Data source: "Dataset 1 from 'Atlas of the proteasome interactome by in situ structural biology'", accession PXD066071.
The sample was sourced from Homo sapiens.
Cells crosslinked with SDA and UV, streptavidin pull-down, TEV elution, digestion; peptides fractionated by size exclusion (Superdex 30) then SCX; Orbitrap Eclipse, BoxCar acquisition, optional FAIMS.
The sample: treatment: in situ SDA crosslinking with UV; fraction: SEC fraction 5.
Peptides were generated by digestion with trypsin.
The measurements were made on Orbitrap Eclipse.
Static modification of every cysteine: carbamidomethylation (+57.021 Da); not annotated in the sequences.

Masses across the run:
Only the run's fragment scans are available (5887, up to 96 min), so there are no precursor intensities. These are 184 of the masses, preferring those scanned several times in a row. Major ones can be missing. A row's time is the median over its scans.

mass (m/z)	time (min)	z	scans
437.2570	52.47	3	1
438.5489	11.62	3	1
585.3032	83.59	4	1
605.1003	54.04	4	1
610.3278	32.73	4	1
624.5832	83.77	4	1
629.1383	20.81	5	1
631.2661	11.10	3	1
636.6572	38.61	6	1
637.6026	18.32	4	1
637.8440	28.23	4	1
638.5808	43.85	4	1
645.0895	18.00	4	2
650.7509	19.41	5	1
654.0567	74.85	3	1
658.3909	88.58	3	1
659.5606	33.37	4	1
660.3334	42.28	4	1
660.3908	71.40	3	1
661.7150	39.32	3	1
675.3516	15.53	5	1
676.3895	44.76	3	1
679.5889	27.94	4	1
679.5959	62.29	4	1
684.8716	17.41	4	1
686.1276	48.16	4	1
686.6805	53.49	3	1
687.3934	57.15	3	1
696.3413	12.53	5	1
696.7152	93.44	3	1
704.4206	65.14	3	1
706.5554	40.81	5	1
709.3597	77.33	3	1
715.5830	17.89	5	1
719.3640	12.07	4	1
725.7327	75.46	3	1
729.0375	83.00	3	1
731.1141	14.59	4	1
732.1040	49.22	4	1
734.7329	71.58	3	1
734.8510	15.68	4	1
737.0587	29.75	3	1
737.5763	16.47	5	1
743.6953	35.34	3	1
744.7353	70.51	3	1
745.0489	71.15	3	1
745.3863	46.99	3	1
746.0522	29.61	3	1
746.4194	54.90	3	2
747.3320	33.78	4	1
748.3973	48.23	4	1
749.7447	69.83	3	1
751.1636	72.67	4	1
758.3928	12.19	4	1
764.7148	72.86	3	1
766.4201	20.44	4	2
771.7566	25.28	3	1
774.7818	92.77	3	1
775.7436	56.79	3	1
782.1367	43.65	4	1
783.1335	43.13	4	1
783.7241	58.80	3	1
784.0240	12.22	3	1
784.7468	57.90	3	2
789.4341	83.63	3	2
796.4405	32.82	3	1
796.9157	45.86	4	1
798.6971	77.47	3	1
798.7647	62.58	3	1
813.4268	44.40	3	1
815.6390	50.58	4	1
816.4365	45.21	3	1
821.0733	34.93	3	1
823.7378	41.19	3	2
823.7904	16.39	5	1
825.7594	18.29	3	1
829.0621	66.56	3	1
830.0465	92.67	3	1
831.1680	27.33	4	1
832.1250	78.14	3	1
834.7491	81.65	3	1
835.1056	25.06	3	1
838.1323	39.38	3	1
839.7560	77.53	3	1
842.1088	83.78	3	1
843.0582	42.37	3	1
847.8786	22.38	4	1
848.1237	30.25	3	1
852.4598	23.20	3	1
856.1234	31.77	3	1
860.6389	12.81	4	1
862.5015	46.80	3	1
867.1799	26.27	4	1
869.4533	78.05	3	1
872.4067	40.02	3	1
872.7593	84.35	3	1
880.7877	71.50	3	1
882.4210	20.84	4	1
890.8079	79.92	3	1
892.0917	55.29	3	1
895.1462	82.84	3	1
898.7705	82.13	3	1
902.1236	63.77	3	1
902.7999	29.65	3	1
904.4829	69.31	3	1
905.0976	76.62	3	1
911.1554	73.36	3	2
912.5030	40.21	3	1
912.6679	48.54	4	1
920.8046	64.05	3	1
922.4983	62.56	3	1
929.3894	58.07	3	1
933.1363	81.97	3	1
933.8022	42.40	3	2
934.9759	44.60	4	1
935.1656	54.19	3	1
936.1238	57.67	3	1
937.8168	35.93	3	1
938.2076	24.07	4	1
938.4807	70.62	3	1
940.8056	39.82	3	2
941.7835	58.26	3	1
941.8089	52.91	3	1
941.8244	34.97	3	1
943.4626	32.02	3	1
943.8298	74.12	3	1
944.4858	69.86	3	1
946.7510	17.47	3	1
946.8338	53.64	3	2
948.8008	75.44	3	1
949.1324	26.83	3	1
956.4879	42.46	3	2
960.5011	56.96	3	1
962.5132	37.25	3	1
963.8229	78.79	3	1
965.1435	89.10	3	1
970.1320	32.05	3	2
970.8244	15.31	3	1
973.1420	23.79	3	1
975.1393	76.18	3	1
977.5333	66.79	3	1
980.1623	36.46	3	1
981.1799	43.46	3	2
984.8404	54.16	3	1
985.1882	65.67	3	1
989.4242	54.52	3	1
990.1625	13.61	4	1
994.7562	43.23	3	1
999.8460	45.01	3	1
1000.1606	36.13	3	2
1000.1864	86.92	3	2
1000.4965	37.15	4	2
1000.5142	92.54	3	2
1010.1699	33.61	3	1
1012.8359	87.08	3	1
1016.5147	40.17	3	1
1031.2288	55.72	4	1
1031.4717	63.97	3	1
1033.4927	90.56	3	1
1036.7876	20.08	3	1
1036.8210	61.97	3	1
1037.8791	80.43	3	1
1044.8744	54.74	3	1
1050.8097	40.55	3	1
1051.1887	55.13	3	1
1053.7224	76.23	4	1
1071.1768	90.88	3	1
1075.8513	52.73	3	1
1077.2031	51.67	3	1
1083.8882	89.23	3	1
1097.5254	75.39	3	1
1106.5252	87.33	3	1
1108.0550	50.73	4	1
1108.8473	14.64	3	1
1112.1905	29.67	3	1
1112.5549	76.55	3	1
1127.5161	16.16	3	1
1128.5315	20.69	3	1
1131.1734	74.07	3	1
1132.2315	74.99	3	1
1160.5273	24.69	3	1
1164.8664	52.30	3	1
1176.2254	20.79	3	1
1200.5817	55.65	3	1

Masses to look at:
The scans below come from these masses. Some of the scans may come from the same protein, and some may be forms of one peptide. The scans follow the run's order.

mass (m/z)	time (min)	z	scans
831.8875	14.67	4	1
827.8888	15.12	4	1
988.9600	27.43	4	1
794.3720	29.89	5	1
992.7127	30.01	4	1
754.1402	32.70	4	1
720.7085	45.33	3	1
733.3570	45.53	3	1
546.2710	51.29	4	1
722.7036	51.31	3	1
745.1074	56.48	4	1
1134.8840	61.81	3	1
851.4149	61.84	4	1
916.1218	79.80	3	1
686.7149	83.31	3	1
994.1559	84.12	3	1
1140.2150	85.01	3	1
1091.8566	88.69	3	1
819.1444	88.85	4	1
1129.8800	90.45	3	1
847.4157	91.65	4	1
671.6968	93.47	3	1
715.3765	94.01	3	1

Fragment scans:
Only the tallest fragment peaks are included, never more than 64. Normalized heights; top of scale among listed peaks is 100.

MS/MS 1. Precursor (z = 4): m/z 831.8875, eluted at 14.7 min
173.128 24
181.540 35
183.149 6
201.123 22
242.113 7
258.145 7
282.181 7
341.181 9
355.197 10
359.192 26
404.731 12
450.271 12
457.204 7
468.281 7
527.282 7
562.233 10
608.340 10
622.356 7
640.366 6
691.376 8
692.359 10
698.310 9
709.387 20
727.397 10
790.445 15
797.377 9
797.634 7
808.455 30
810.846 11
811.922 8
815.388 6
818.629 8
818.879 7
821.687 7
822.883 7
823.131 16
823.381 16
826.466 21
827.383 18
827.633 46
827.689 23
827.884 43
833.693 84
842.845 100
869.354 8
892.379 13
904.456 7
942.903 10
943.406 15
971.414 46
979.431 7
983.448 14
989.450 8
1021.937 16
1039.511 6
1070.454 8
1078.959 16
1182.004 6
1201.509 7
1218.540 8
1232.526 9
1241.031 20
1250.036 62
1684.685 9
Candidates, best first:
- TVGTPIASVPGSTNTGTVPGSEKDSDSM[+15.9949]ETEEK - 90%
From: 26S proteasome non-ATPase regulatory subunit 1 (PSMD1, Q99460)
Peak assignments:
842.845 → y(15)^2
833.693 → y(24)^3
1250.036 → y(24)^2
971.414 → y(18)^2
827.633 → parent-NH3^4
827.884 → parent-NH3^4 13C
808.455 → b(9)-H2O
359.192 → b(4)
173.128 → a(2)
201.123 → b(2)
826.466 → b(9)
709.387 → b(8)-H2O
1241.031 → y(24)-H2O^2
827.383 → parent-H2O^4
1078.959 → y(20)^2
1021.937 → y(19)^2
943.406 → y(17)^2 13C
892.379 → y(16)^2
810.846 → y(15)-CH4SO^2
942.903 → y(17)^2
727.397 → b(8)
562.233 → y(15)^3
355.197 → internal-VGTP
1684.685 → y(15)
341.181 → b(4)-H2O
989.450 → y(29)^3
1070.454 → y(20)-NH3^2
869.354 → y(7)
282.181 → internal-PIA
622.356 → b(7)-H2O
468.281 → internal-PIASV
457.204 → internal-PGSTN
258.145 → b(3)
242.113 → internal-PGS
1201.509 → y(23)^2
640.366 → b(7)

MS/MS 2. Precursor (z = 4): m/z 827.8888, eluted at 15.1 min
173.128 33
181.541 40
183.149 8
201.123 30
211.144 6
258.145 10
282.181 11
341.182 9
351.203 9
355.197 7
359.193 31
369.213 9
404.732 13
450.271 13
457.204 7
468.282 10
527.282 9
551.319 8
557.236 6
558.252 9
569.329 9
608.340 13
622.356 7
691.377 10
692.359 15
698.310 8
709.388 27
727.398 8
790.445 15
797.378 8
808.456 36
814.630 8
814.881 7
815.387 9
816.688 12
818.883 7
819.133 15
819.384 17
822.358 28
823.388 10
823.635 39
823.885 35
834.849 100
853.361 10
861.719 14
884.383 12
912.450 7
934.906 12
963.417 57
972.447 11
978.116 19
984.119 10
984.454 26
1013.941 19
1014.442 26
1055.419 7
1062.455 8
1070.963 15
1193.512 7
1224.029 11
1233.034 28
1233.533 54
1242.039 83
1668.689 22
Against scan 1, the neutral mass is about 15.99 Da lighter. Shared peaks include scan 1's b(2), b(3), b(4) and b(8). Shifted by that mass, divided by the ion's charge: scan 1's y(7) to 853.361, y(15) to 1668.689, y(15)^2 to 834.849, y(16)^2 to 884.383, y(17)^2 to 934.906.
Candidates, best first:
- TVGTPIASVPGSTNTGTVPGSEKDSDSMETEEK - 90%
From: 26S proteasome non-ATPase regulatory subunit 1 (PSMD1, Q99460)
Peak assignments:
834.849 → y(15)^2
1242.039 → y(24)^2
963.417 → y(18)^2
1233.533 → y(24)-NH3^2
823.635 → parent-NH3^4
808.456 → b(9)-H2O
823.885 → parent-NH3^4 13C
173.128 → a(2)
359.193 → b(4)
201.123 → b(2)
1233.034 → y(24)-H2O^2
709.388 → b(8)-H2O
984.454 → y(29)^3 13C
1014.442 → y(19)^2 13C
1668.689 → y(15)
1013.941 → y(19)^2
1070.963 → y(20)^2
934.906 → y(17)^2
884.383 → y(16)^2
282.181 → internal-PIA
984.119 → y(29)^3
823.388 → parent-H2O^4
468.282 → internal-PIASV
853.361 → y(7)
258.145 → b(3)
341.182 → b(4)-H2O
369.213 → internal-GTPI
558.252 → internal-PGSTNT
569.329 → b(6)
727.398 → b(8)
551.319 → b(6)-H2O
1062.455 → y(20)-NH3^2
183.149 → internal-PI-CO
622.356 → b(7)-H2O
457.204 → internal-PGSTN
355.197 → internal-VGTP
1193.512 → y(23)^2
1055.419 → y(9)
211.144 → internal-PI

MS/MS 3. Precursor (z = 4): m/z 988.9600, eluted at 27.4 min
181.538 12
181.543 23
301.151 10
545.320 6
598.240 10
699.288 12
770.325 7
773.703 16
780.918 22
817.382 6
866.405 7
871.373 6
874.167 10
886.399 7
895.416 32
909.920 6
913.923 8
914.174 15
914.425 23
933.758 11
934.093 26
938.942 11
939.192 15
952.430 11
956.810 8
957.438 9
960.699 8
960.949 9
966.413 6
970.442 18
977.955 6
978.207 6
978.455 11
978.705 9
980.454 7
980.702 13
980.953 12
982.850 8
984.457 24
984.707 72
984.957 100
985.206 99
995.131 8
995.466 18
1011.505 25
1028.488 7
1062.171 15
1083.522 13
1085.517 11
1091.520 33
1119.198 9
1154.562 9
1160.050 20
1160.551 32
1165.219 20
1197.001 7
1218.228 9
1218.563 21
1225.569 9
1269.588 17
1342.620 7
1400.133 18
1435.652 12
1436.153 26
Candidates, best first:
- NSVCHTATVIAN[+0.9840]SFMHCGTTSDQFLRDNLEWLAR - 90%
From: 26S proteasome non-ATPase regulatory subunit 1 (PSMD1, Q99460)
Peak assignments:
984.957 → parent-NH3^4 13C
985.206 → parent-NH3^4 13C2
984.707 → parent-NH3^4
1091.520 → y(18)^2
1160.551 → y(19)^2 13C
895.416 → y(22)^3
934.093 → y(23)^3 13C
1436.153 → y(24)^2 13C
1011.505 → y(17)^2
984.457 → parent-H2O^4
914.425 → y(31)^4 13C2
780.918 → y(12)^2
1218.563 → y(31)^3 13C
1160.050 → y(19)^2
970.442 → b(9)
1400.133 → y(23)^2
995.466 → y(25)^3 13C
1269.588 → b(12)
773.703 → y(19)^3
914.174 → y(31)^4 13C
1083.522 → b(10)
699.288 → b(6)
1435.652 → y(24)^2
1085.517 → y(28)^3
933.758 → y(23)^3
952.430 → b(9)-H2O
301.151 → b(3)
598.240 → b(5)
1154.562 → b(11)
1225.569 → y(20)^2
1119.198 → y(29)^3
957.438 → y(24)^3
1218.228 → y(31)^3
913.923 → y(31)^4
995.131 → y(25)^3
770.325 → b(7)
886.399 → b(16)^2
1342.620 → y(22)^2
1197.001 → b(22)^2
866.405 → y(21)^3
871.373 → b(8)
817.382 → y(20)^3
545.320 → y(4)
966.413 → b(17)^2

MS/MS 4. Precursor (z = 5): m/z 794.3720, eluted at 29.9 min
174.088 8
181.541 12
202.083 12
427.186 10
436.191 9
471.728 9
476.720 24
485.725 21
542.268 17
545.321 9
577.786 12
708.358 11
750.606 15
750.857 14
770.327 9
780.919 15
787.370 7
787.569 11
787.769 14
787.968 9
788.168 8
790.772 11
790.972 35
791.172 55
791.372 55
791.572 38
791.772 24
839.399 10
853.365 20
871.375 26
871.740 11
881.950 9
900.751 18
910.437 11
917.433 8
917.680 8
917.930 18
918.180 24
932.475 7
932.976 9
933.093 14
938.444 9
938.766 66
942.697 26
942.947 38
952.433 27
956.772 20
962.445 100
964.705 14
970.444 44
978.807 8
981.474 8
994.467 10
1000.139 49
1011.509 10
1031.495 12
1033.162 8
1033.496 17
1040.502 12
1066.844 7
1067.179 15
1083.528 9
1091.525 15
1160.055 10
Compared with scan 3, the neutral mass is about 15.01 Da heavier. The peaks in common include scan 3's b(8), b(9), b(10), y(4), y(12)^2, y(17)^2, y(18)^2 and y(19)^2. Moved by the same mass, divided by the ion's charge: that scan's y(23)^3 to 938.766, y(24)^3 to 962.445, y(25)^3 to 1000.139.
Candidates, best first:
- NSVCHTATVIANSFM[+15.9949]HCGTTSDQFLRDNLEWLAR - 90%
From: 26S proteasome non-ATPase regulatory subunit 1 (PSMD1, Q99460)
Peak assignments:
962.445 → y(24)^3
938.766 → y(23)^3
791.172 → parent-NH3^5 13C
791.372 → parent-NH3^5 13C2
1000.139 → y(25)^3
970.444 → b(9)
791.572 → parent-NH3^5 13C3
790.972 → parent-NH3^5
952.433 → b(9)-H2O
871.375 → b(8)
476.720 → b(9)-H2O^2
485.725 → b(9)^2
853.365 → b(8)-H2O
900.751 → y(22)^3
1033.496 → y(26)^3 13C
542.268 → b(10)^2
1091.525 → y(18)^2
1067.179 → y(27)^3 13C
780.919 → y(12)^2
577.786 → b(11)^2
202.083 → b(2)
790.772 → parent-H2O^5
871.740 → y(21)^3
1011.509 → y(17)^2
427.186 → b(8)-H2O^2
1160.055 → y(19)^2
436.191 → b(8)^2
932.976 → y(15)^2 13C
1083.528 → b(10)
770.327 → b(7)
545.321 → y(4)
881.950 → y(14)^2
1033.162 → y(26)^3
174.088 → a(2)
932.475 → y(15)^2
1066.844 → y(27)^3

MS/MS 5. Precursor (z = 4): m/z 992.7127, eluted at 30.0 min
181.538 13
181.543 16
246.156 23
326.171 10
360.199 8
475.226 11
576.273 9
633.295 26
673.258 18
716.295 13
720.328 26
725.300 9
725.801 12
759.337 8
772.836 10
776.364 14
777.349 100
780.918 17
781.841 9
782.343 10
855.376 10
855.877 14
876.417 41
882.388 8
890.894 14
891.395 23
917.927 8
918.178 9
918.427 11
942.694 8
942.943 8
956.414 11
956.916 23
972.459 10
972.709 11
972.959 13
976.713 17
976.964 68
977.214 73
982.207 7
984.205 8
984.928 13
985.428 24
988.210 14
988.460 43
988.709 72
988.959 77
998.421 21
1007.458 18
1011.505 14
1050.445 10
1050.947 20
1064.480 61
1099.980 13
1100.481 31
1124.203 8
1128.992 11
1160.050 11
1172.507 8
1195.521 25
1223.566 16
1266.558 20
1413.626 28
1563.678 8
The same neutral mass as scan 4, at another charge and at about the same time. Recurring here: that scan's y(12)^2, y(17)^2 and y(19)^2.
Candidates, best first:
- NSVCHTATVIANSFM[+15.9949]HCGTTSDQFLRDNLEWLAR - 60%
- none of these - 40%
From: 26S proteasome non-ATPase regulatory subunit 1 (PSMD1, Q99460), if the peptide is right
Peak assignments:
988.959 → parent-NH3^4 13C2
977.214 → parent-CH4SO^4 13C2
988.709 → parent-NH3^4 13C
976.964 → parent-CH4SO^4 13C
988.460 → parent-NH3^4
246.156 → y(2)
976.713 → parent-CH4SO^4
780.918 → y(12)^2
988.210 → parent-H2O^4
1011.505 → y(17)^2
1160.050 → y(19)^2
1124.203 → y(29)^3

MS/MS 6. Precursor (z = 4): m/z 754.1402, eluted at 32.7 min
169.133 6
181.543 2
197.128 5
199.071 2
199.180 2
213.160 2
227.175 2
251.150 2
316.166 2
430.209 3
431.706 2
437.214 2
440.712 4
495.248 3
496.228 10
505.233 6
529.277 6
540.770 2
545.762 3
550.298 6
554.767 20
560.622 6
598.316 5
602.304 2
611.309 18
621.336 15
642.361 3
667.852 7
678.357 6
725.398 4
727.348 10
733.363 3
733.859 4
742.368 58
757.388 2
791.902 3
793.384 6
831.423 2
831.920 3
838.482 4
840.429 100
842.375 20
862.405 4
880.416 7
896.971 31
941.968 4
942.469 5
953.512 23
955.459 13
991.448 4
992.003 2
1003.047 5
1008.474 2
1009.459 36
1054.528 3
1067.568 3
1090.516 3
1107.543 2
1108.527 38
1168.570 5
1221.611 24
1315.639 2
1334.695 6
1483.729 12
Candidates, best first:
- [+42.0106]-MVSNPVHGLPFLPGTSFKDSTKTAFHR - 60%
- none of these - 40%
From: EF-hand domain-containing protein 1 (EFHC1, Q5JVL4), if the peptide is right
Peak assignments:
840.429 → y(15)^2
896.971 → y(16)^2
1221.611 → b(11)
611.309 → b(11)^2
667.852 → b(12)^2
1334.695 → b(12)
560.622 → y(15)^3
598.316 → y(16)^3
831.920 → y(15)-NH3^2
791.902 → y(14)^2
831.423 → y(15)-H2O^2
316.166 → y(5)^2
602.304 → b(11)-H2O^2

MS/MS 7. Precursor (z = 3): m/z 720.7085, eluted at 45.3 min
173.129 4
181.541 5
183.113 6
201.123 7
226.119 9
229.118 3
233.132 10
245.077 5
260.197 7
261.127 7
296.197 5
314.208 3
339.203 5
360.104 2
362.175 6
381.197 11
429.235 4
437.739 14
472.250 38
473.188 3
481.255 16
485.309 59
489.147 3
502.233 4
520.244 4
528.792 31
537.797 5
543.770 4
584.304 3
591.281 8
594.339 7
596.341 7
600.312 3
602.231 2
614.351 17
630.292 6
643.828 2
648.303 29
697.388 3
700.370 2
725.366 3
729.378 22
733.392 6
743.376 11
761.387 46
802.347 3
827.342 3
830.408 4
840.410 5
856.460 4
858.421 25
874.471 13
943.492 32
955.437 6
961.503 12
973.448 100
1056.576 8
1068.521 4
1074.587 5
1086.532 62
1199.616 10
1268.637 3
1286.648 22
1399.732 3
Candidates, best first:
- M[+15.9949]ITSAAGIISLLDEDEPQLK - 99%
From: 26S proteasome non-ATPase regulatory subunit 1 (PSMD1, Q99460)
Peak assignments:
973.448 → y(8)
1086.532 → y(9)
485.309 → y(4)
761.387 → b(8)
943.492 → b(10)-H2O
648.303 → b(7)
858.421 → y(7)
1286.648 → y(11)
729.378 → y(6)
614.351 → y(5)
874.471 → b(9)
961.503 → b(10)
743.376 → b(8)-H2O
1199.616 → y(10)
233.132 → a(2)
226.119 → internal-PQ
591.281 → b(6)
1056.576 → b(11)-H2O
201.123 → internal-IS
261.127 → b(2)
260.197 → y(2)
596.341 → y(5)-H2O
955.437 → y(8)-H2O
733.392 → a(8)
630.292 → b(7)-H2O
183.113 → internal-IS-H2O
362.175 → b(3)
1074.587 → b(11)
245.077 → internal-DE
840.410 → y(7)-H2O
339.203 → internal-PQL
296.197 → internal-IIS-H2O
543.770 → y(9)^2
429.235 → internal-SLLD
1068.521 → y(9)-H2O
173.129 → internal-IS-CO
520.244 → b(5)
856.460 → y(16)^2
502.233 → b(5)-H2O
1399.732 → y(12)
697.388 → b(8)-CH4SO
229.118 → internal-LD
314.208 → internal-IIS
489.147 → internal-DEDE
473.188 → internal-LDED
600.312 → y(10)^2
584.304 → b(7)-CH4SO
1268.637 → y(11)-H2O
360.104 → internal-DED
643.828 → y(11)^2
700.370 → y(12)^2

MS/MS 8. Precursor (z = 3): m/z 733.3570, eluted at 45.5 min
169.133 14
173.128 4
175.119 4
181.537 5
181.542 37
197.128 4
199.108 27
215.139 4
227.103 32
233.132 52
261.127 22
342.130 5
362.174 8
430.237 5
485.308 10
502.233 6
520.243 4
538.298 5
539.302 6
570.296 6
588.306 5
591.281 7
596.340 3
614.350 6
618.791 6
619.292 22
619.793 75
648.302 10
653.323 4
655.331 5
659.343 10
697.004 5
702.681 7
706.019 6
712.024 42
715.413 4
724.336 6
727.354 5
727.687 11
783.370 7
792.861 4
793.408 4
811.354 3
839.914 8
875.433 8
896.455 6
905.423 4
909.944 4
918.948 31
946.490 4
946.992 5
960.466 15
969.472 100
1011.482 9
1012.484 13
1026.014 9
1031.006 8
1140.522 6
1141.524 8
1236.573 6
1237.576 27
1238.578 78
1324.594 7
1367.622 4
Compared with scan 7, the neutral mass is about 37.95 Da heavier. Recurring here: scan 7's b(2), b(3), b(5), b(6), b(7), y(4) and y(5). Shifted by that mass, divided by the ion's charge: that scan's y(11) to 1324.594, y(16)^2 to 875.433.
Candidates, best first:
- M[+15.9949]ITSAAGIISLLDEDEPQLK, carrying a calcium ion in place of two protons (+37.947 Da) at an undetermined site - 90%
From: 26S proteasome non-ATPase regulatory subunit 1 (PSMD1, Q99460)
Peak assignments:
969.472 → y(18)^2
233.132 → a(2)
712.024 → parent-CH4SO^3
227.103 → internal-EP
918.948 → y(17)^2
199.108 → internal-EP-CO
261.127 → b(2)
960.466 → y(18)-H2O^2
727.687 → parent-NH3^3
648.302 → b(7)
485.308 → y(4)
1026.014 → y(19)^2
362.174 → b(3)
839.914 → y(15)^2
875.433 → y(16)^2
591.281 → b(6)
1324.594 → y(11)
614.350 → y(5)
502.233 → b(5)-H2O
342.130 → internal-DEP
727.354 → parent-H2O^3
197.128 → b(2)-CH4SO
215.139 → internal-IT
909.944 → y(17)-H2O^2
520.243 → b(5)
596.340 → y(5)-H2O

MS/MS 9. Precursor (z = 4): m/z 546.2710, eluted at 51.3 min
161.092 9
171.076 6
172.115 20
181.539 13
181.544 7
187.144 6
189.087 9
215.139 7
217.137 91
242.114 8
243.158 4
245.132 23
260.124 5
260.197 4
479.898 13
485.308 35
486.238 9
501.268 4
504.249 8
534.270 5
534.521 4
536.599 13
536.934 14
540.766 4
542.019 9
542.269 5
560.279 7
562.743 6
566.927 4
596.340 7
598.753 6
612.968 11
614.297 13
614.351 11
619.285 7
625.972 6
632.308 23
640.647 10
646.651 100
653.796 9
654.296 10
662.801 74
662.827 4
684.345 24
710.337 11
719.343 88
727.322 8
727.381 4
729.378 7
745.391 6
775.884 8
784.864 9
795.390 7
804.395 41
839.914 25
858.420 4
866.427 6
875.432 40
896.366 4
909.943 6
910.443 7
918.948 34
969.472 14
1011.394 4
Relative to scan 8, this peptide measures about 15.99 Da lighter. Recurring here: scan 8's y(4), y(5), y(15)^2, y(16)^2, y(17)^2 and y(18)^2. Shifted by that mass: scan 8's b(2) to 245.132, b(5) to 504.249, b(7) to 632.308.
Candidates, best first:
- MITSAAGIISLLDEDEPQLK plus a calcium ion in place of two protons (+37.947 Da), site not determined - 90%
From: 26S proteasome non-ATPase regulatory subunit 1 (PSMD1, Q99460)
Peak assignments:
217.137 → a(2)
719.343 → y(12)^2
662.801 → y(11)^2
804.395 → y(14)^2
875.432 → y(16)^2
485.308 → y(4)
918.948 → y(17)^2
839.914 → y(15)^2
245.132 → b(2)
632.308 → b(7)
969.472 → y(18)^2
614.297 → b(7)-H2O
710.337 → y(12)-H2O^2
614.351 → y(5)
654.296 → y(11)-H2O^2 13C
653.796 → y(11)-H2O^2
486.238 → b(5)-H2O
542.019 → parent-NH3^4
161.092 → internal-TS-CO
189.087 → internal-TS
242.114 → internal-TSA-H2O
504.249 → b(5)
775.884 → y(13)^2
619.285 → y(10)^2
910.443 → y(17)-NH3^2
729.378 → y(6)
795.390 → y(14)-H2O^2
596.340 → y(5)-H2O
215.139 → internal-IT
171.076 → internal-TS-H2O
562.743 → y(9)^2
866.427 → y(16)-H2O^2
187.144 → internal-IT-CO
745.391 → b(8)
909.943 → y(17)-H2O^2
542.269 → parent-NH3^4 13C
260.124 → internal-TSA
243.158 → y(4)^2
727.381 → b(8)-H2O
260.197 → y(2)
1011.394 → y(8)
858.420 → y(7)

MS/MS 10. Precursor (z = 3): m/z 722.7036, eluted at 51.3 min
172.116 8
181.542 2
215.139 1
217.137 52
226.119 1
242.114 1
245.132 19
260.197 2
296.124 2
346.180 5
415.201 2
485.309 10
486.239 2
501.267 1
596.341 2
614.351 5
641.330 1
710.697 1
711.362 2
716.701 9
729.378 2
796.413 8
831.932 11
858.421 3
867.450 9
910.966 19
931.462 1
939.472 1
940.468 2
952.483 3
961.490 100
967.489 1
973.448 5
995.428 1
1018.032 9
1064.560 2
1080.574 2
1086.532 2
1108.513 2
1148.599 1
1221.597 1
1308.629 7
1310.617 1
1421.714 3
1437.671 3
Against scan 7, the neutral mass is about 5.99 Da heavier. The peaks in common include that scan's y(2), y(4), y(5), y(6) and y(7).
Candidates, best first:
- MITSAAGIISLLDEDEPQLK and a sodium ion in place of a proton (+21.982 Da), position not fixed by the fragments - 90%
From: 26S proteasome non-ATPase regulatory subunit 1 (PSMD1, Q99460)
Peak assignments:
961.490 → y(18)^2
217.137 → a(2)
910.966 → y(17)^2
245.132 → b(2)
831.932 → y(15)^2
485.309 → y(4)
867.450 → y(16)^2
716.701 → parent-H2O^3
1018.032 → y(19)^2
796.413 → y(14)^2
1308.629 → y(11)
614.351 → y(5)
346.180 → b(3)
952.483 → y(18)-H2O^2
1421.714 → y(12)
858.421 → y(7)
729.378 → y(6)
260.197 → y(2)
711.362 → y(12)^2
596.341 → y(5)-H2O
1108.513 → y(9)
486.239 → b(5)-H2O
415.201 → b(4)-H2O
995.428 → y(8)
641.330 → y(18)^3
226.119 → internal-PQ
215.139 → internal-IT
1221.597 → y(10)

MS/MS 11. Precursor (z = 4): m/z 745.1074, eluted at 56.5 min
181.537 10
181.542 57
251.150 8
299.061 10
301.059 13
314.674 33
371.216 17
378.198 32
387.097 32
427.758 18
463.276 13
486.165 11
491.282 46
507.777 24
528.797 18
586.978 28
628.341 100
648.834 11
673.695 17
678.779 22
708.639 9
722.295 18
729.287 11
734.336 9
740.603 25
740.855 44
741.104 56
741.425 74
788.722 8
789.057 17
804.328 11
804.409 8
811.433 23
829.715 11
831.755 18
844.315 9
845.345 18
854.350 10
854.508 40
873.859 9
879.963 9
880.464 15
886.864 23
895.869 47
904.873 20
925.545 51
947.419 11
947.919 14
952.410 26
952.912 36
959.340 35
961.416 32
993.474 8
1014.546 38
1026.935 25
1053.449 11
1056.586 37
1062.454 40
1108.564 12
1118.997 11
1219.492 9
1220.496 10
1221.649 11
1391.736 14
Candidates, best first:
- CN[-17.0265]EVKDDDLFHSYTTIMALIHLGSSK - 75%
- none of these - 25%
From: F-box only protein 22 (FBXO22, Q8NEZ5), if the peptide is right
Peak assignments:
628.341 → y(6)
741.425 → y(7)
741.104 → parent-NH3^4 13C
925.545 → y(9)
895.869 → b(15)-H2O^2
491.282 → y(5)
740.855 → parent-NH3^4
854.508 → y(8)
1062.454 → b(18)^2
1056.586 → y(10)
952.912 → b(16)-H2O^2 13C
959.340 → b(8)
314.674 → y(6)^2
378.198 → y(4)
961.416 → b(16)^2
387.097 → b(3)
586.978 → y(16)^3
952.410 → b(16)-H2O^2
740.603 → parent-H2O^4
1026.935 → b(17)^2
811.433 → y(15)^2
678.779 → b(11)^2
904.873 → b(15)^2
427.758 → y(8)^2
528.797 → y(10)^2
722.295 → b(12)^2
845.345 → b(14)-H2O^2
673.695 → y(18)^3
371.216 → y(7)^2
789.057 → y(21)^3 13C
880.464 → y(16)^2 13C
463.276 → y(9)^2
1118.997 → b(19)^2
1053.449 → b(18)-H2O^2
486.165 → b(4)
829.715 → b(21)^3
729.287 → b(6)
854.350 → b(14)^2
1220.496 → b(10) 13C
844.315 → b(7)
1219.492 → b(10)
879.963 → y(16)^2
708.639 → b(18)^3
251.150 → internal-IH
788.722 → y(21)^3

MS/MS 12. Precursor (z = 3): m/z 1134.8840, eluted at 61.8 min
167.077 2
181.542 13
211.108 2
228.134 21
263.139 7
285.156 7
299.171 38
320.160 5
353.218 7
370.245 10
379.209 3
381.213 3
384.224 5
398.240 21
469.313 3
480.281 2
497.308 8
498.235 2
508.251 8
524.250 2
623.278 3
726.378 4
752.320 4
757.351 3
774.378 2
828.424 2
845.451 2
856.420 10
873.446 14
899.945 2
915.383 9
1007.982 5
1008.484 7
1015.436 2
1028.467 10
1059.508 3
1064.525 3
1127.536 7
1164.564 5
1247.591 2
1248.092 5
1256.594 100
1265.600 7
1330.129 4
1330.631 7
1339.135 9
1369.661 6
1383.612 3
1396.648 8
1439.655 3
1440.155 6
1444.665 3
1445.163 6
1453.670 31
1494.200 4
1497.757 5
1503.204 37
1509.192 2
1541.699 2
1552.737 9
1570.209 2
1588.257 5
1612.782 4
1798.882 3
Candidates, best first:
- LNAVVNDFW[+15.9949]AEISESVDKIEVLYEDEGFR - 75%
- none of these - 25%
From: 26S proteasome non-ATPase regulatory subunit 1 (PSMD1, Q99460), if the peptide is right
Peak assignments:
299.171 → b(3)
1503.204 → y(25)^2
1453.670 → y(24)^2
398.240 → b(4)
228.134 → b(2)
873.446 → b(8)
1028.467 → y(8)
370.245 → a(4)
915.383 → y(7)
1339.135 → y(22)^2
1552.737 → y(26)^2
497.308 → b(5)
508.251 → y(4)
1396.648 → y(23)^2
1265.600 → y(21)^2
1330.631 → y(22)-NH3^2
1008.484 → b(18)-H2O^2
285.156 → internal-NAV
1127.536 → y(9)
1445.163 → y(24)-NH3^2
1369.661 → y(11)
384.224 → internal-NAVV
1164.564 → y(20)^2
1497.757 → y(12)
1588.257 → y(27)^2
1007.982 → y(17)^2
726.378 → b(7)
1612.782 → y(13)
752.320 → y(6)
1494.200 → y(25)-H2O^2
1330.129 → y(22)-H2O^2
379.209 → y(3)
381.213 → b(4)-NH3
1064.525 → y(18)^2
1798.882 → y(15)
469.313 → a(5)
623.278 → y(5)
1444.665 → y(24)-H2O^2
211.108 → b(2)-NH3
845.451 → a(8)
480.281 → b(5)-NH3
899.945 → y(15)^2

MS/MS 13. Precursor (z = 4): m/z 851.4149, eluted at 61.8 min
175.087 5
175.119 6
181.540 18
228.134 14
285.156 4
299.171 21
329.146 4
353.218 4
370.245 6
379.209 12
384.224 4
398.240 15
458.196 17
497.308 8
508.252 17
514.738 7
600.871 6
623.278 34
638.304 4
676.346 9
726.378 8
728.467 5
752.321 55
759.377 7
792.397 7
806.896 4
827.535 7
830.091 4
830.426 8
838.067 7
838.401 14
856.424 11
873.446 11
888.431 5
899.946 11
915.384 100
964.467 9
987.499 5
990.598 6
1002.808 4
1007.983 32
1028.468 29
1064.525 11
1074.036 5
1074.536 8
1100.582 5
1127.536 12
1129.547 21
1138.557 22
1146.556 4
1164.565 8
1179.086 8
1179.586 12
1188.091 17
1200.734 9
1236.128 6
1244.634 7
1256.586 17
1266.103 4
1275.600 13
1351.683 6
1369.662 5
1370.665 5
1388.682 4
Candidates, best first:
- LNAVVNDFW[+15.9949]AEISESVDKIEVLYEDEGFR - 90%
From: 26S proteasome non-ATPase regulatory subunit 1 (PSMD1, Q99460)
Peak assignments:
915.384 → y(7)
752.321 → y(6)
623.278 → y(5)
1007.983 → y(17)^2
1028.468 → y(8)
1138.557 → b(20)^2
299.171 → b(3)
508.252 → y(4)
1188.091 → b(21)^2
458.196 → y(7)^2
1256.586 → y(10)
398.240 → b(4)
228.134 → b(2)
1275.600 → b(11)
1179.586 → b(21)-NH3^2
379.209 → y(3)
1127.536 → y(9)
873.446 → b(8)
899.946 → y(15)^2
1064.525 → y(18)^2
856.424 → y(14)^2
964.467 → y(16)^2
726.378 → b(7)
497.308 → b(5)
1074.536 → b(19)^2 13C
1164.565 → y(20)^2
1179.086 → b(21)-H2O^2
514.738 → y(8)^2
1244.634 → b(22)^2
370.245 → a(4)
1236.128 → b(22)-NH3^2
175.119 → y(1)
1370.665 → b(12)-H2O
1074.036 → b(19)^2
1369.662 → y(11)
806.896 → y(13)^2
1388.682 → b(12)
329.146 → internal-VND
384.224 → internal-NAVV
1146.556 → b(10)
285.156 → internal-NAV

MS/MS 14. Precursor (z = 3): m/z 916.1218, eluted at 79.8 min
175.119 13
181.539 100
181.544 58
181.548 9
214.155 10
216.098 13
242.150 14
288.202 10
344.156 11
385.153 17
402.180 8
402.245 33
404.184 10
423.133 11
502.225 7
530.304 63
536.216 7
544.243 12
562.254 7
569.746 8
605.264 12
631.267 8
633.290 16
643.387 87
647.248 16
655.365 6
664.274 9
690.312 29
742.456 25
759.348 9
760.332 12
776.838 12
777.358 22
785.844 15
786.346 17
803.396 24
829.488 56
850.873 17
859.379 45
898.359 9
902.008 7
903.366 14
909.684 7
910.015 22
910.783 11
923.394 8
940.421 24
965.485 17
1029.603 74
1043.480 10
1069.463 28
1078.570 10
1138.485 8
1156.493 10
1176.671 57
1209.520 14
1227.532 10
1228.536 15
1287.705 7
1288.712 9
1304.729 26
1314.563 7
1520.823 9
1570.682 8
Candidates, best first:
- QICFDLYESASQQFLSSVIQNLR - 99%
From: 26S proteasome non-ATPase regulatory subunit 1 (PSMD1, Q99460)
Peak assignments:
643.387 → y(5)
1029.603 → y(9)
530.304 → y(4)
1176.671 → y(10)
829.488 → y(7)
402.245 → y(3)
1069.463 → b(8)
1304.729 → y(11)
742.456 → y(6)
940.421 → b(7)
777.358 → b(6)
385.153 → b(3)-NH3
647.248 → b(5)-NH3
1228.536 → b(10) 13C
242.150 → b(2)
1209.520 → b(10)-H2O
175.119 → y(1)
216.098 → internal-SQ
760.332 → b(6)-NH3
423.133 → internal-CFD
344.156 → internal-SQQ
1156.493 → b(9)
288.202 → y(2)
1227.532 → b(10)
214.155 → a(2)
664.274 → b(5)
1288.712 → y(11)-NH3 13C
759.348 → b(6)-H2O
402.180 → b(3)
1570.682 → b(13)
923.394 → b(7)-NH3
1138.485 → b(9)-H2O
1314.563 → b(11)
536.216 → internal-ICFD
1287.705 → y(11)-NH3

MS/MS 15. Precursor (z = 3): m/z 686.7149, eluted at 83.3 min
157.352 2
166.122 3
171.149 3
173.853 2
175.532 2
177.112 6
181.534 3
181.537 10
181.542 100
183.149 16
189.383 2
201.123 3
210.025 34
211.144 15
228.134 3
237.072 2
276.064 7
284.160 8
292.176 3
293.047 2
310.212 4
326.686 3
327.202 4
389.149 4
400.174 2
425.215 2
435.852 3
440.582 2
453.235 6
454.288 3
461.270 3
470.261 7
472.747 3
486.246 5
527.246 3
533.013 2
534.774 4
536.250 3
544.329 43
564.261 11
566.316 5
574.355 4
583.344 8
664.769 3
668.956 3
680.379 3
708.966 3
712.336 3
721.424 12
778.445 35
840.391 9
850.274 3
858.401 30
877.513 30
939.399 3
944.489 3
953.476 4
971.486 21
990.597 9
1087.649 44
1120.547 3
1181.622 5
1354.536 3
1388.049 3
Candidates, best first:
- QLDLLCDIPLVGFINSLK - 99%
From: U3 small nucleolar RNA-interacting protein 2 (RRP9, O43818)
Peak assignments:
1087.649 → y(10)
544.329 → y(10)^2
778.445 → y(7)
858.401 → b(7)
877.513 → y(8)
971.486 → b(8)
183.149 → internal-IP-CO
211.144 → internal-IP
721.424 → y(6)
990.597 → y(9)
840.391 → b(7)-H2O
583.344 → b(5)
276.064 → internal-CD
470.261 → b(4)
453.235 → b(4)-NH3
566.316 → b(5)-NH3
1181.622 → b(10)
574.355 → y(5)
389.149 → internal-LCD
310.212 → internal-PLV
953.476 → b(8)-H2O
201.123 → internal-SL
461.270 → y(4)
228.134 → internal-IN

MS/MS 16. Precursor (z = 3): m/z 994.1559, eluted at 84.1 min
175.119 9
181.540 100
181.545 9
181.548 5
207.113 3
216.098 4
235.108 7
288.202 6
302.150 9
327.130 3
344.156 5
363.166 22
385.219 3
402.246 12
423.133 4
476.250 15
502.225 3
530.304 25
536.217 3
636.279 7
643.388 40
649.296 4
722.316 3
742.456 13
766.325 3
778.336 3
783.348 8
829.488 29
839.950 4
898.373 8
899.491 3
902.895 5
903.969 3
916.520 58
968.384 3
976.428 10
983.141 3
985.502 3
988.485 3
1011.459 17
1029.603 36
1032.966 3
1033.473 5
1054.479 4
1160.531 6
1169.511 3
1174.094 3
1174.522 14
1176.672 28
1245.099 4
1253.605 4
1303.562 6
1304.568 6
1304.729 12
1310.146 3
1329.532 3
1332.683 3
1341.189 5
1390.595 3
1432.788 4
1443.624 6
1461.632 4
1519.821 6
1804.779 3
Compared with scan 14, the neutral mass is about 234.10 Da heavier. Shared peaks include scan 14's y(3), y(4), y(5), y(6), y(7), y(9), y(10) and y(11). Moved by the same mass: scan 14's b(2) to 476.250 (b(4) here), b(3) to 636.279 (b(5) here), b(5) to 898.373 (b(7) here), b(6) to 1011.459 (b(8) here), b(7) to 1174.522 (b(9) here).
Candidates, best first:
- AYQICFDLYESASQQFLSSVIQNLR - 99%
From: 26S proteasome non-ATPase regulatory subunit 1 (PSMD1, Q99460)
Peak assignments:
916.520 → y(8)
643.388 → y(5)
1029.603 → y(9)
829.488 → y(7)
1176.672 → y(10)
530.304 → y(4)
363.166 → b(3)
1011.459 → b(8)
476.250 → b(4)
1174.522 → b(9)
742.456 → y(6)
402.246 → y(3)
1304.729 → y(11)
175.119 → y(1)
783.348 → b(6)
898.373 → b(7)
636.279 → b(5)
235.108 → b(2)
1304.568 → b(10) 13C
1443.624 → b(12)-H2O
1303.562 → b(10)
288.202 → y(2)
1519.821 → y(13)
344.156 → internal-SQQ
1432.788 → y(12)
216.098 → internal-SQ
423.133 → internal-CFD
1461.632 → b(12)
207.113 → a(2)
903.969 → y(16)^2
988.485 → parent-NH3^3
899.491 → y(8)-NH3
985.502 → y(17)^2
536.217 → internal-ICFD
1390.595 → b(11)
1804.779 → b(15)
385.219 → y(3)-NH3
766.325 → b(6)-NH3

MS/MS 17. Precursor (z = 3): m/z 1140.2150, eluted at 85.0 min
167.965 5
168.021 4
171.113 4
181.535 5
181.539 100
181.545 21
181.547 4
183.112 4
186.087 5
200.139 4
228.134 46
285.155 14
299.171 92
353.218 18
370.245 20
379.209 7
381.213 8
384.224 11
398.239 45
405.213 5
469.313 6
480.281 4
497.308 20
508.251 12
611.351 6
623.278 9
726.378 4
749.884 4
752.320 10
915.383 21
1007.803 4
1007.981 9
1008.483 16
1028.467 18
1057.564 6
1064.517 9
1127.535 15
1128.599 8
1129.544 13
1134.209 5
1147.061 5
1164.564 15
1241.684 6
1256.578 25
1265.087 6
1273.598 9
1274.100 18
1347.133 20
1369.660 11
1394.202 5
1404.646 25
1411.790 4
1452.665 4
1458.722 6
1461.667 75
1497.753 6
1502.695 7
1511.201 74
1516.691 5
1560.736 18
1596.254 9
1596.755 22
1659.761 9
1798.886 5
Compared with scan 13, this peptide measures about 15.99 Da heavier. The peaks in common include that scan's y(7), y(8), y(9), y(10), y(11), y(17)^2, y(18)^2 and y(20)^2.
Candidates, best first:
- LNAVVNDFW[+31.9898]AEISESVDKIEVLYEDEGFR - 90%
From: 26S proteasome non-ATPase regulatory subunit 1 (PSMD1, Q99460)
Peak assignments:
299.171 → b(3)
1461.667 → y(24)^2
1511.201 → y(25)^2
228.134 → b(2)
398.239 → b(4)
1404.646 → y(23)^2
1256.578 → y(10)
1596.755 → y(27)^2 13C
915.383 → y(7)
497.308 → b(5)
370.245 → a(4)
1347.133 → y(22)^2
1560.736 → y(26)^2
1028.467 → y(8)
1274.100 → y(21)^2 13C
1008.483 → y(17)^2 13C
1127.535 → y(9)
1164.564 → y(20)^2
285.155 → internal-NAV
508.251 → y(4)
1369.660 → y(11)
384.224 → internal-NAVV
752.320 → y(6)
1596.254 → y(27)^2
1007.981 → y(17)^2
1064.517 → y(18)^2
1273.598 → y(21)^2
623.278 → y(5)
381.213 → b(4)-NH3
1502.695 → y(25)-NH3^2
379.209 → y(3)
1497.753 → y(12)
1265.087 → y(21)-NH3^2
611.351 → b(6)
469.313 → a(5)
1798.886 → y(15)
186.087 → internal-NA
1134.209 → parent-H2O^3
1452.665 → y(24)-H2O^2
480.281 → b(5)-NH3
200.139 → a(2)
726.378 → b(7)
171.113 → internal-AV

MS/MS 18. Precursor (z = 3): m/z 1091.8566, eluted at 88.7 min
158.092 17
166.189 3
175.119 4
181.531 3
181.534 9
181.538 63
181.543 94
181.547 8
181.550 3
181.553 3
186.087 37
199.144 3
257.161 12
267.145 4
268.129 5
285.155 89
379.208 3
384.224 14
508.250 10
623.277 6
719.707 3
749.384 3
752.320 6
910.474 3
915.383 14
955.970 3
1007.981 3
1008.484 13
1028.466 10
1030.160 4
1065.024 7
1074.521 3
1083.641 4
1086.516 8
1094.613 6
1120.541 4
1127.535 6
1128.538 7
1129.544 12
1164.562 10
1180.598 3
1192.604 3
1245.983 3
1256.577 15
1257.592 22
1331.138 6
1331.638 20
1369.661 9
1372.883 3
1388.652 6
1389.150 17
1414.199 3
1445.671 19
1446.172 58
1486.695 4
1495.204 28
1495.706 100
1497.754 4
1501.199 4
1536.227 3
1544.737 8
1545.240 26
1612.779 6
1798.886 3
Compared with scan 13, the neutral mass is about 129.08 Da lighter. The peaks in common include scan 13's y(6), y(7), y(8), y(9), y(10), y(11), y(17)^2 and y(20)^2.
Candidates, best first:
- NAVVNDFWAEISESVDKIEVLYEDEGFR - 99%
From: 26S proteasome non-ATPase regulatory subunit 1 (PSMD1, Q99460)
Peak assignments:
285.155 → b(3)
1446.172 → y(24)^2 13C
186.087 → b(2)
1495.204 → y(25)^2
1545.240 → y(26)^2 13C
1257.592 → y(21)^2
1445.671 → y(24)^2
1389.150 → y(23)^2 13C
158.092 → a(2)
1256.577 → y(10)
915.383 → y(7)
384.224 → b(4)
257.161 → a(3)
1028.466 → y(8)
1164.562 → y(20)^2
508.250 → y(4)
1369.661 → y(11)
1544.737 → y(26)^2
1128.538 → y(9) 13C
752.320 → y(6)
1331.138 → y(22)^2
623.277 → y(5)
1612.779 → y(13)
1127.535 → y(9)
1388.652 → y(23)^2
268.129 → b(3)-NH3
267.145 → b(3)-H2O
175.119 → y(1)
1497.754 → y(12)
1486.695 → y(25)-NH3^2
1120.541 → y(19)-NH3^2
1030.160 → y(26)^3
1007.981 → y(17)^2
1798.886 → y(15)
749.384 → y(12)^2
1536.227 → y(26)-NH3^2
199.144 → internal-VV
379.208 → y(3)

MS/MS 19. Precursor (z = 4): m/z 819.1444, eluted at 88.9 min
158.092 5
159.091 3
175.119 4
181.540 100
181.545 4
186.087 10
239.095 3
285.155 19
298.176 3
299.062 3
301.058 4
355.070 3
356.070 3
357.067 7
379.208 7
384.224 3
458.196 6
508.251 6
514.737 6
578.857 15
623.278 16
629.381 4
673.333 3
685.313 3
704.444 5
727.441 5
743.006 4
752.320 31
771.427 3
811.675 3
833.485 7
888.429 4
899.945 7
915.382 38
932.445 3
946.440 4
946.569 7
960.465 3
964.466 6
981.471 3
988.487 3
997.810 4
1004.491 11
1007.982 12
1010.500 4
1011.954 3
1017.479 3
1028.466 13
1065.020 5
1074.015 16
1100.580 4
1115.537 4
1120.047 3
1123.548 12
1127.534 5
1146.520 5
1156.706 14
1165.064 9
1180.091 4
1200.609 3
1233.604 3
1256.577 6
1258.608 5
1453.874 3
The same neutral mass as scan 18, in a different charge state and at about the same time. Shared peaks include that scan's y(4), y(5), y(6), y(7), y(8), y(9), y(10) and y(17)^2.
Candidates, best first:
- NAVVNDFWAEISESVDKIEVLYEDEGFR - 99%
From: 26S proteasome non-ATPase regulatory subunit 1 (PSMD1, Q99460)
Peak assignments:
915.382 → y(7)
752.320 → y(6)
285.155 → b(3)
623.278 → y(5)
1074.015 → b(19)^2
1028.466 → y(8)
1007.982 → y(17)^2
1123.548 → b(20)^2
186.087 → b(2)
899.945 → y(15)^2
379.208 → y(3)
458.196 → y(7)^2
508.251 → y(4)
1256.577 → y(10)
964.466 → y(16)^2
514.737 → y(8)^2
1146.520 → b(10)
158.092 → a(2)
1065.020 → b(19)-H2O^2
1127.534 → y(9)
175.119 → y(1)
1180.091 → b(21)^2
946.440 → b(8)
384.224 → b(4)
1120.047 → y(19)-H2O^2
1017.479 → b(9)
159.091 → Imm-W

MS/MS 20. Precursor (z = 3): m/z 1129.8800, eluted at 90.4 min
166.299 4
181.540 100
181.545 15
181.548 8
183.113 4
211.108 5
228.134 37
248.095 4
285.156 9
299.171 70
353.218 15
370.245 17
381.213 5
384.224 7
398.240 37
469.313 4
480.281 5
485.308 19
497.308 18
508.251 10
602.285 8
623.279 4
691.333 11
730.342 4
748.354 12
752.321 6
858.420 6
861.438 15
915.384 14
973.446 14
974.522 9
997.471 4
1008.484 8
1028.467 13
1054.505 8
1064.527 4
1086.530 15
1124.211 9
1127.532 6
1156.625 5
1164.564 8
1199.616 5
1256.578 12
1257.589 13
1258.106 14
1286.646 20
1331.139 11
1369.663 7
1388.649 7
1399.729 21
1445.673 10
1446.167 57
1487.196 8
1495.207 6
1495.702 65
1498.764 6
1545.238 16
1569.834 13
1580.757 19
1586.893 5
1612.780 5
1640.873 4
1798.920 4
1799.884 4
Compared with scan 13, this peptide measures about 15.01 Da lighter. Recurring here: scan 13's y(6), y(7), y(8), y(9), y(10), y(11), y(18)^2 and y(20)^2.
Candidates, best first:
- LNAVVN[+0.9840]DFWAEISESVDKIEVLYEDEGFR - 98%
From: 26S proteasome non-ATPase regulatory subunit 1 (PSMD1, Q99460)
Peak assignments:
299.171 → b(3)
1495.702 → y(25)^2
1446.167 → y(24)^2
228.134 → b(2)
398.240 → b(4)
1580.757 → y(27)^2
497.308 → b(5)
370.245 → a(4)
1545.238 → y(26)^2
915.384 → y(7)
1257.589 → y(10) 13C
1028.467 → y(8)
1256.578 → y(10)
1331.139 → y(22)^2
508.251 → y(4)
285.156 → internal-NAV
1124.211 → parent-NH3^3
1164.564 → y(20)^2
1487.196 → y(25)-NH3^2
1369.663 → y(11)
1388.649 → y(23)^2
384.224 → internal-NAVV
752.321 → y(6)
1127.532 → y(9)
381.213 → b(4)-NH3
1612.780 → y(13)
211.108 → b(2)-NH3
480.281 → b(5)-NH3
469.313 → a(5)
1064.527 → y(18)^2
623.279 → y(5)

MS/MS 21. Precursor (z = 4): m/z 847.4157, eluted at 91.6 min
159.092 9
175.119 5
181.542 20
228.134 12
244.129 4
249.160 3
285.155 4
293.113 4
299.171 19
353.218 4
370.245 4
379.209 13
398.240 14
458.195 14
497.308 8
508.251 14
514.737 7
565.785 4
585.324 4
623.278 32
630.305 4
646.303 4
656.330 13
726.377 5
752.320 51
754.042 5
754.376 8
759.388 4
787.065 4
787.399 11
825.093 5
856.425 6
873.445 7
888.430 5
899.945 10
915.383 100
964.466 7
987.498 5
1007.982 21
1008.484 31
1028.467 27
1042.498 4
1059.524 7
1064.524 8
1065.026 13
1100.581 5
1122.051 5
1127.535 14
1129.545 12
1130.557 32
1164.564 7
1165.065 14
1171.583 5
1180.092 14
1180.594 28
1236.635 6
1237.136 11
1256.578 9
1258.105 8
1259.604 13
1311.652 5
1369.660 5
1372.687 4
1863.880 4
Relative to scan 20, the neutral mass is about 0.98 Da lighter. Shared peaks include scan 20's y(6), y(7), y(8), y(9), y(10), y(11), y(18)^2 and y(20)^2.
Candidates, best first:
- LNAVVNDFWAEISESVDKIEVLYEDEGFR - 99%
From: 26S proteasome non-ATPase regulatory subunit 1 (PSMD1, Q99460)
Peak assignments:
915.383 → y(7)
752.320 → y(6)
1130.557 → b(10)
623.278 → y(5)
1008.484 → y(17)^2 13C
1180.594 → b(21)^2 13C
1028.467 → y(8)
1007.982 → y(17)^2
299.171 → b(3)
398.240 → b(4)
458.195 → y(7)^2
1165.065 → y(20)^2 13C
508.251 → y(4)
1127.535 → y(9)
1180.092 → b(21)^2
1259.604 → b(11)
1065.026 → y(18)^2 13C
379.209 → y(3)
228.134 → b(2)
1129.545 → parent^3
1237.136 → b(22)^2 13C
899.945 → y(15)^2
1256.578 → y(10)
159.092 → Imm-W
1064.524 → y(18)^2
497.308 → b(5)
873.445 → b(8)
1164.564 → y(20)^2
964.466 → y(16)^2
514.737 → y(8)^2
1059.524 → b(9)
856.425 → y(14)^2
1236.635 → b(22)^2
726.377 → b(7)
175.119 → y(1)
1171.583 → b(21)-NH3^2
1369.660 → y(11)
1122.051 → b(20)-NH3^2
1372.687 → b(12)
370.245 → a(4)
293.113 → internal-YE
1042.498 → b(9)-NH3
244.129 → internal-DK
285.155 → internal-NAV

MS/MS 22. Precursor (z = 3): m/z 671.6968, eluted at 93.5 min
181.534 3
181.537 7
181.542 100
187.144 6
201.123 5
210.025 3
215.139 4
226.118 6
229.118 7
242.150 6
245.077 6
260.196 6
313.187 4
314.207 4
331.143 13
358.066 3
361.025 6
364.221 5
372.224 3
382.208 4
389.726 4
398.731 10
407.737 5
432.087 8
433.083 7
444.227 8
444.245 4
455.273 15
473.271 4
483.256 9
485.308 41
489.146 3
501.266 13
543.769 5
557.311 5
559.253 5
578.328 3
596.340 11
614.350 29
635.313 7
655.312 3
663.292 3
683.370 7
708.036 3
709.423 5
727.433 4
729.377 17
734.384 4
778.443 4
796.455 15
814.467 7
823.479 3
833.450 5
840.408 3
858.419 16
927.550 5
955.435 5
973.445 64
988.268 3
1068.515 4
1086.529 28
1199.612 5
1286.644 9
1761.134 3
Relative to scan 7, this peptide measures about 147.04 Da lighter. The peaks in common include that scan's y(4), y(6), y(7), y(8), y(9), y(9)^2, y(10) and y(11). Shifted by that mass: scan 7's b(3) to 215.139 (b(2) here), b(6) to 444.245 (b(5) here), b(7) to 501.266 (b(6) here), b(8) to 614.350 (b(7) here), b(9) to 727.433 (b(8) here).
Candidates, best first:
- ITSAAGIISLLDEDEPQLK - 99%
From: 26S proteasome non-ATPase regulatory subunit 1 (PSMD1, Q99460)
Peak assignments:
973.445 → y(8)
485.308 → y(4)
614.350 → b(7)
1086.529 → y(9)
729.377 → y(6)
858.419 → y(7)
796.455 → b(9)-H2O
501.266 → b(6)
596.340 → b(7)-H2O
483.256 → b(6)-H2O
1286.644 → y(11)
814.467 → b(9)
229.118 → internal-LD
635.313 → y(11)-NH3^2
226.118 → internal-PQ
260.196 → y(2)
187.144 → a(2)
242.150 → internal-QL
245.077 → internal-DE
927.550 → b(10)
955.435 → y(8)-H2O
709.423 → b(8)-H2O
543.769 → y(9)^2
201.123 → internal-IS
1199.612 → y(10)
215.139 → b(2)
473.271 → a(6)
444.245 → b(5)
727.433 → b(8)
1068.515 → y(9)-H2O
314.207 → internal-IIS
313.187 → internal-AAGI
840.408 → y(7)-H2O
489.146 → internal-DEDE

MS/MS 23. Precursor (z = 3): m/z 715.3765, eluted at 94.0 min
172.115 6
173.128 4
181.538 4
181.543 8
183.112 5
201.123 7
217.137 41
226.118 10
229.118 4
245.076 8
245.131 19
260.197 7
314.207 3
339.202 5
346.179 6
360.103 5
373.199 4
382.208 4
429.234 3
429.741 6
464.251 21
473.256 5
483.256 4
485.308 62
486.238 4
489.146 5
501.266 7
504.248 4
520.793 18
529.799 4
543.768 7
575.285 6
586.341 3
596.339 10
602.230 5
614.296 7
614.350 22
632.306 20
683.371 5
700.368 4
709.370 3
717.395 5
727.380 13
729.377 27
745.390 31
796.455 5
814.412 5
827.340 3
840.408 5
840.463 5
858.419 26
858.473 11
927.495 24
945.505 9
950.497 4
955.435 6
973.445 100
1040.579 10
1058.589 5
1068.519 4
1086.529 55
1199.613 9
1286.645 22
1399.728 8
Compared with scan 7, the neutral mass is about 16.00 Da lighter. The peaks in common include that scan's y(7), y(8), y(9), y(9)^2, y(10), y(11), y(12) and y(12)^2. Moved by the same mass: that scan's b(2) to 245.131, b(3) to 346.179, b(5) to 504.248, b(6) to 575.285, b(7) to 632.306.
Candidates, best first:
- MITSAAGIISLLDEDEPQLK - 99%
From: 26S proteasome non-ATPase regulatory subunit 1 (PSMD1, Q99460)
Peak assignments:
973.445 → y(8)
485.308 → y(4)
1086.529 → y(9)
217.137 → a(2)
745.390 → b(8)
729.377 → y(6)
858.419 → y(7)
927.495 → b(10)-H2O
614.350 → y(5)
1286.645 → y(11)
632.306 → b(7)
245.131 → b(2)
727.380 → b(8)-H2O
858.473 → b(9)
596.339 → y(5)-H2O
1040.579 → b(11)-H2O
226.118 → internal-PQ
1199.613 → y(10)
945.505 → b(10)
1399.728 → y(12)
245.076 → internal-DE
543.768 → y(9)^2
614.296 → b(7)-H2O
260.197 → y(2)
201.123 → internal-IS
955.435 → y(8)-H2O
575.285 → b(6)
346.179 → b(3)
840.408 → y(7)-H2O
1058.589 → b(11)
717.395 → a(8)
339.202 → internal-PQL
360.103 → internal-DED
183.112 → internal-IS-H2O
489.146 → internal-DEDE
840.463 → b(9)-H2O
700.368 → y(12)^2
173.128 → internal-IS-CO
229.118 → internal-LD
486.238 → b(5)-H2O
1068.519 → y(9)-H2O
950.497 → y(18)^2
504.248 → b(5)
314.207 → internal-IIS
709.370 → parent-H2O^3
429.234 → internal-SLLD

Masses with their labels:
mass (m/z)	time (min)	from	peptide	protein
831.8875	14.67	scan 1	TVGTPIASVPGSTNTGTVPGSEKDSDSM[+15.9949]ETEEK	PSMD1
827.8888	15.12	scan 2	TVGTPIASVPGSTNTGTVPGSEKDSDSMETEEK	PSMD1
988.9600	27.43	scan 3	NSVCHTATVIAN[+0.9840]SFMHCGTTSDQFLRDNLEWLAR	PSMD1
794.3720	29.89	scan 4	NSVCHTATVIANSFM[+15.9949]HCGTTSDQFLRDNLEWLAR	PSMD1
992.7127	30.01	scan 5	NSVCHTATVIANSFM[+15.9949]HCGTTSDQFLRDNLEWLAR (uncertain)	PSMD1, if the peptide is right
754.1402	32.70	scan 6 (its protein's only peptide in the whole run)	[+42.0106]-MVSNPVHGLPFLPGTSFKDSTKTAFHR (uncertain)	EFHC1, if the peptide is right (rests on one peptide)
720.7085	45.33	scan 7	M[+15.9949]ITSAAGIISLLDEDEPQLK	PSMD1
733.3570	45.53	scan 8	M[+15.9949]ITSAAGIISLLDEDEPQLK + a calcium ion in place of two protons (+37.947 Da) (site open)	PSMD1
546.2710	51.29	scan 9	MITSAAGIISLLDEDEPQLK with a calcium ion in place of two protons (+37.947 Da); the site is not settled	PSMD1
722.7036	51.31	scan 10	MITSAAGIISLLDEDEPQLK + a sodium ion in place of a proton (+21.982 Da) (site open)	PSMD1
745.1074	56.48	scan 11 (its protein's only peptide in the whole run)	CN[-17.0265]EVKDDDLFHSYTTIMALIHLGSSK (uncertain)	FBXO22, if the peptide is right (rests on one peptide)
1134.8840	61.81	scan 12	LNAVVNDFW[+15.9949]AEISESVDKIEVLYEDEGFR (uncertain)	PSMD1, if the peptide is right
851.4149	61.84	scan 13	LNAVVNDFW[+15.9949]AEISESVDKIEVLYEDEGFR	PSMD1
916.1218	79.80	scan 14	QICFDLYESASQQFLSSVIQNLR	PSMD1
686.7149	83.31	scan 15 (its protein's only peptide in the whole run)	QLDLLCDIPLVGFINSLK	RRP9 (rests on one peptide)
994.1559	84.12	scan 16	AYQICFDLYESASQQFLSSVIQNLR	PSMD1
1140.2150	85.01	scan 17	LNAVVNDFW[+31.9898]AEISESVDKIEVLYEDEGFR	PSMD1
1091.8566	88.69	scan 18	NAVVNDFWAEISESVDKIEVLYEDEGFR	PSMD1
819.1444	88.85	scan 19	NAVVNDFWAEISESVDKIEVLYEDEGFR	PSMD1
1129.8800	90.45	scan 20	LNAVVN[+0.9840]DFWAEISESVDKIEVLYEDEGFR	PSMD1
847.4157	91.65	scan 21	LNAVVNDFWAEISESVDKIEVLYEDEGFR	PSMD1
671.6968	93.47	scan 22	ITSAAGIISLLDEDEPQLK	PSMD1
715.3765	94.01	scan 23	MITSAAGIISLLDEDEPQLK	PSMD1

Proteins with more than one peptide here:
- Scans 1, 2, 3, 4, 7, 8, 9, 10, 13, 14, 16, 17, 18, 19, 20, 21, 22 and 23: 8 peptides of 26S proteasome non-ATPase regulatory subunit 1 (PSMD1, Q99460). These scans cover residues 1-20, 27-55, 245-302 and 362-395 of its 953 residues. Scans 5 and 12 may belong here too.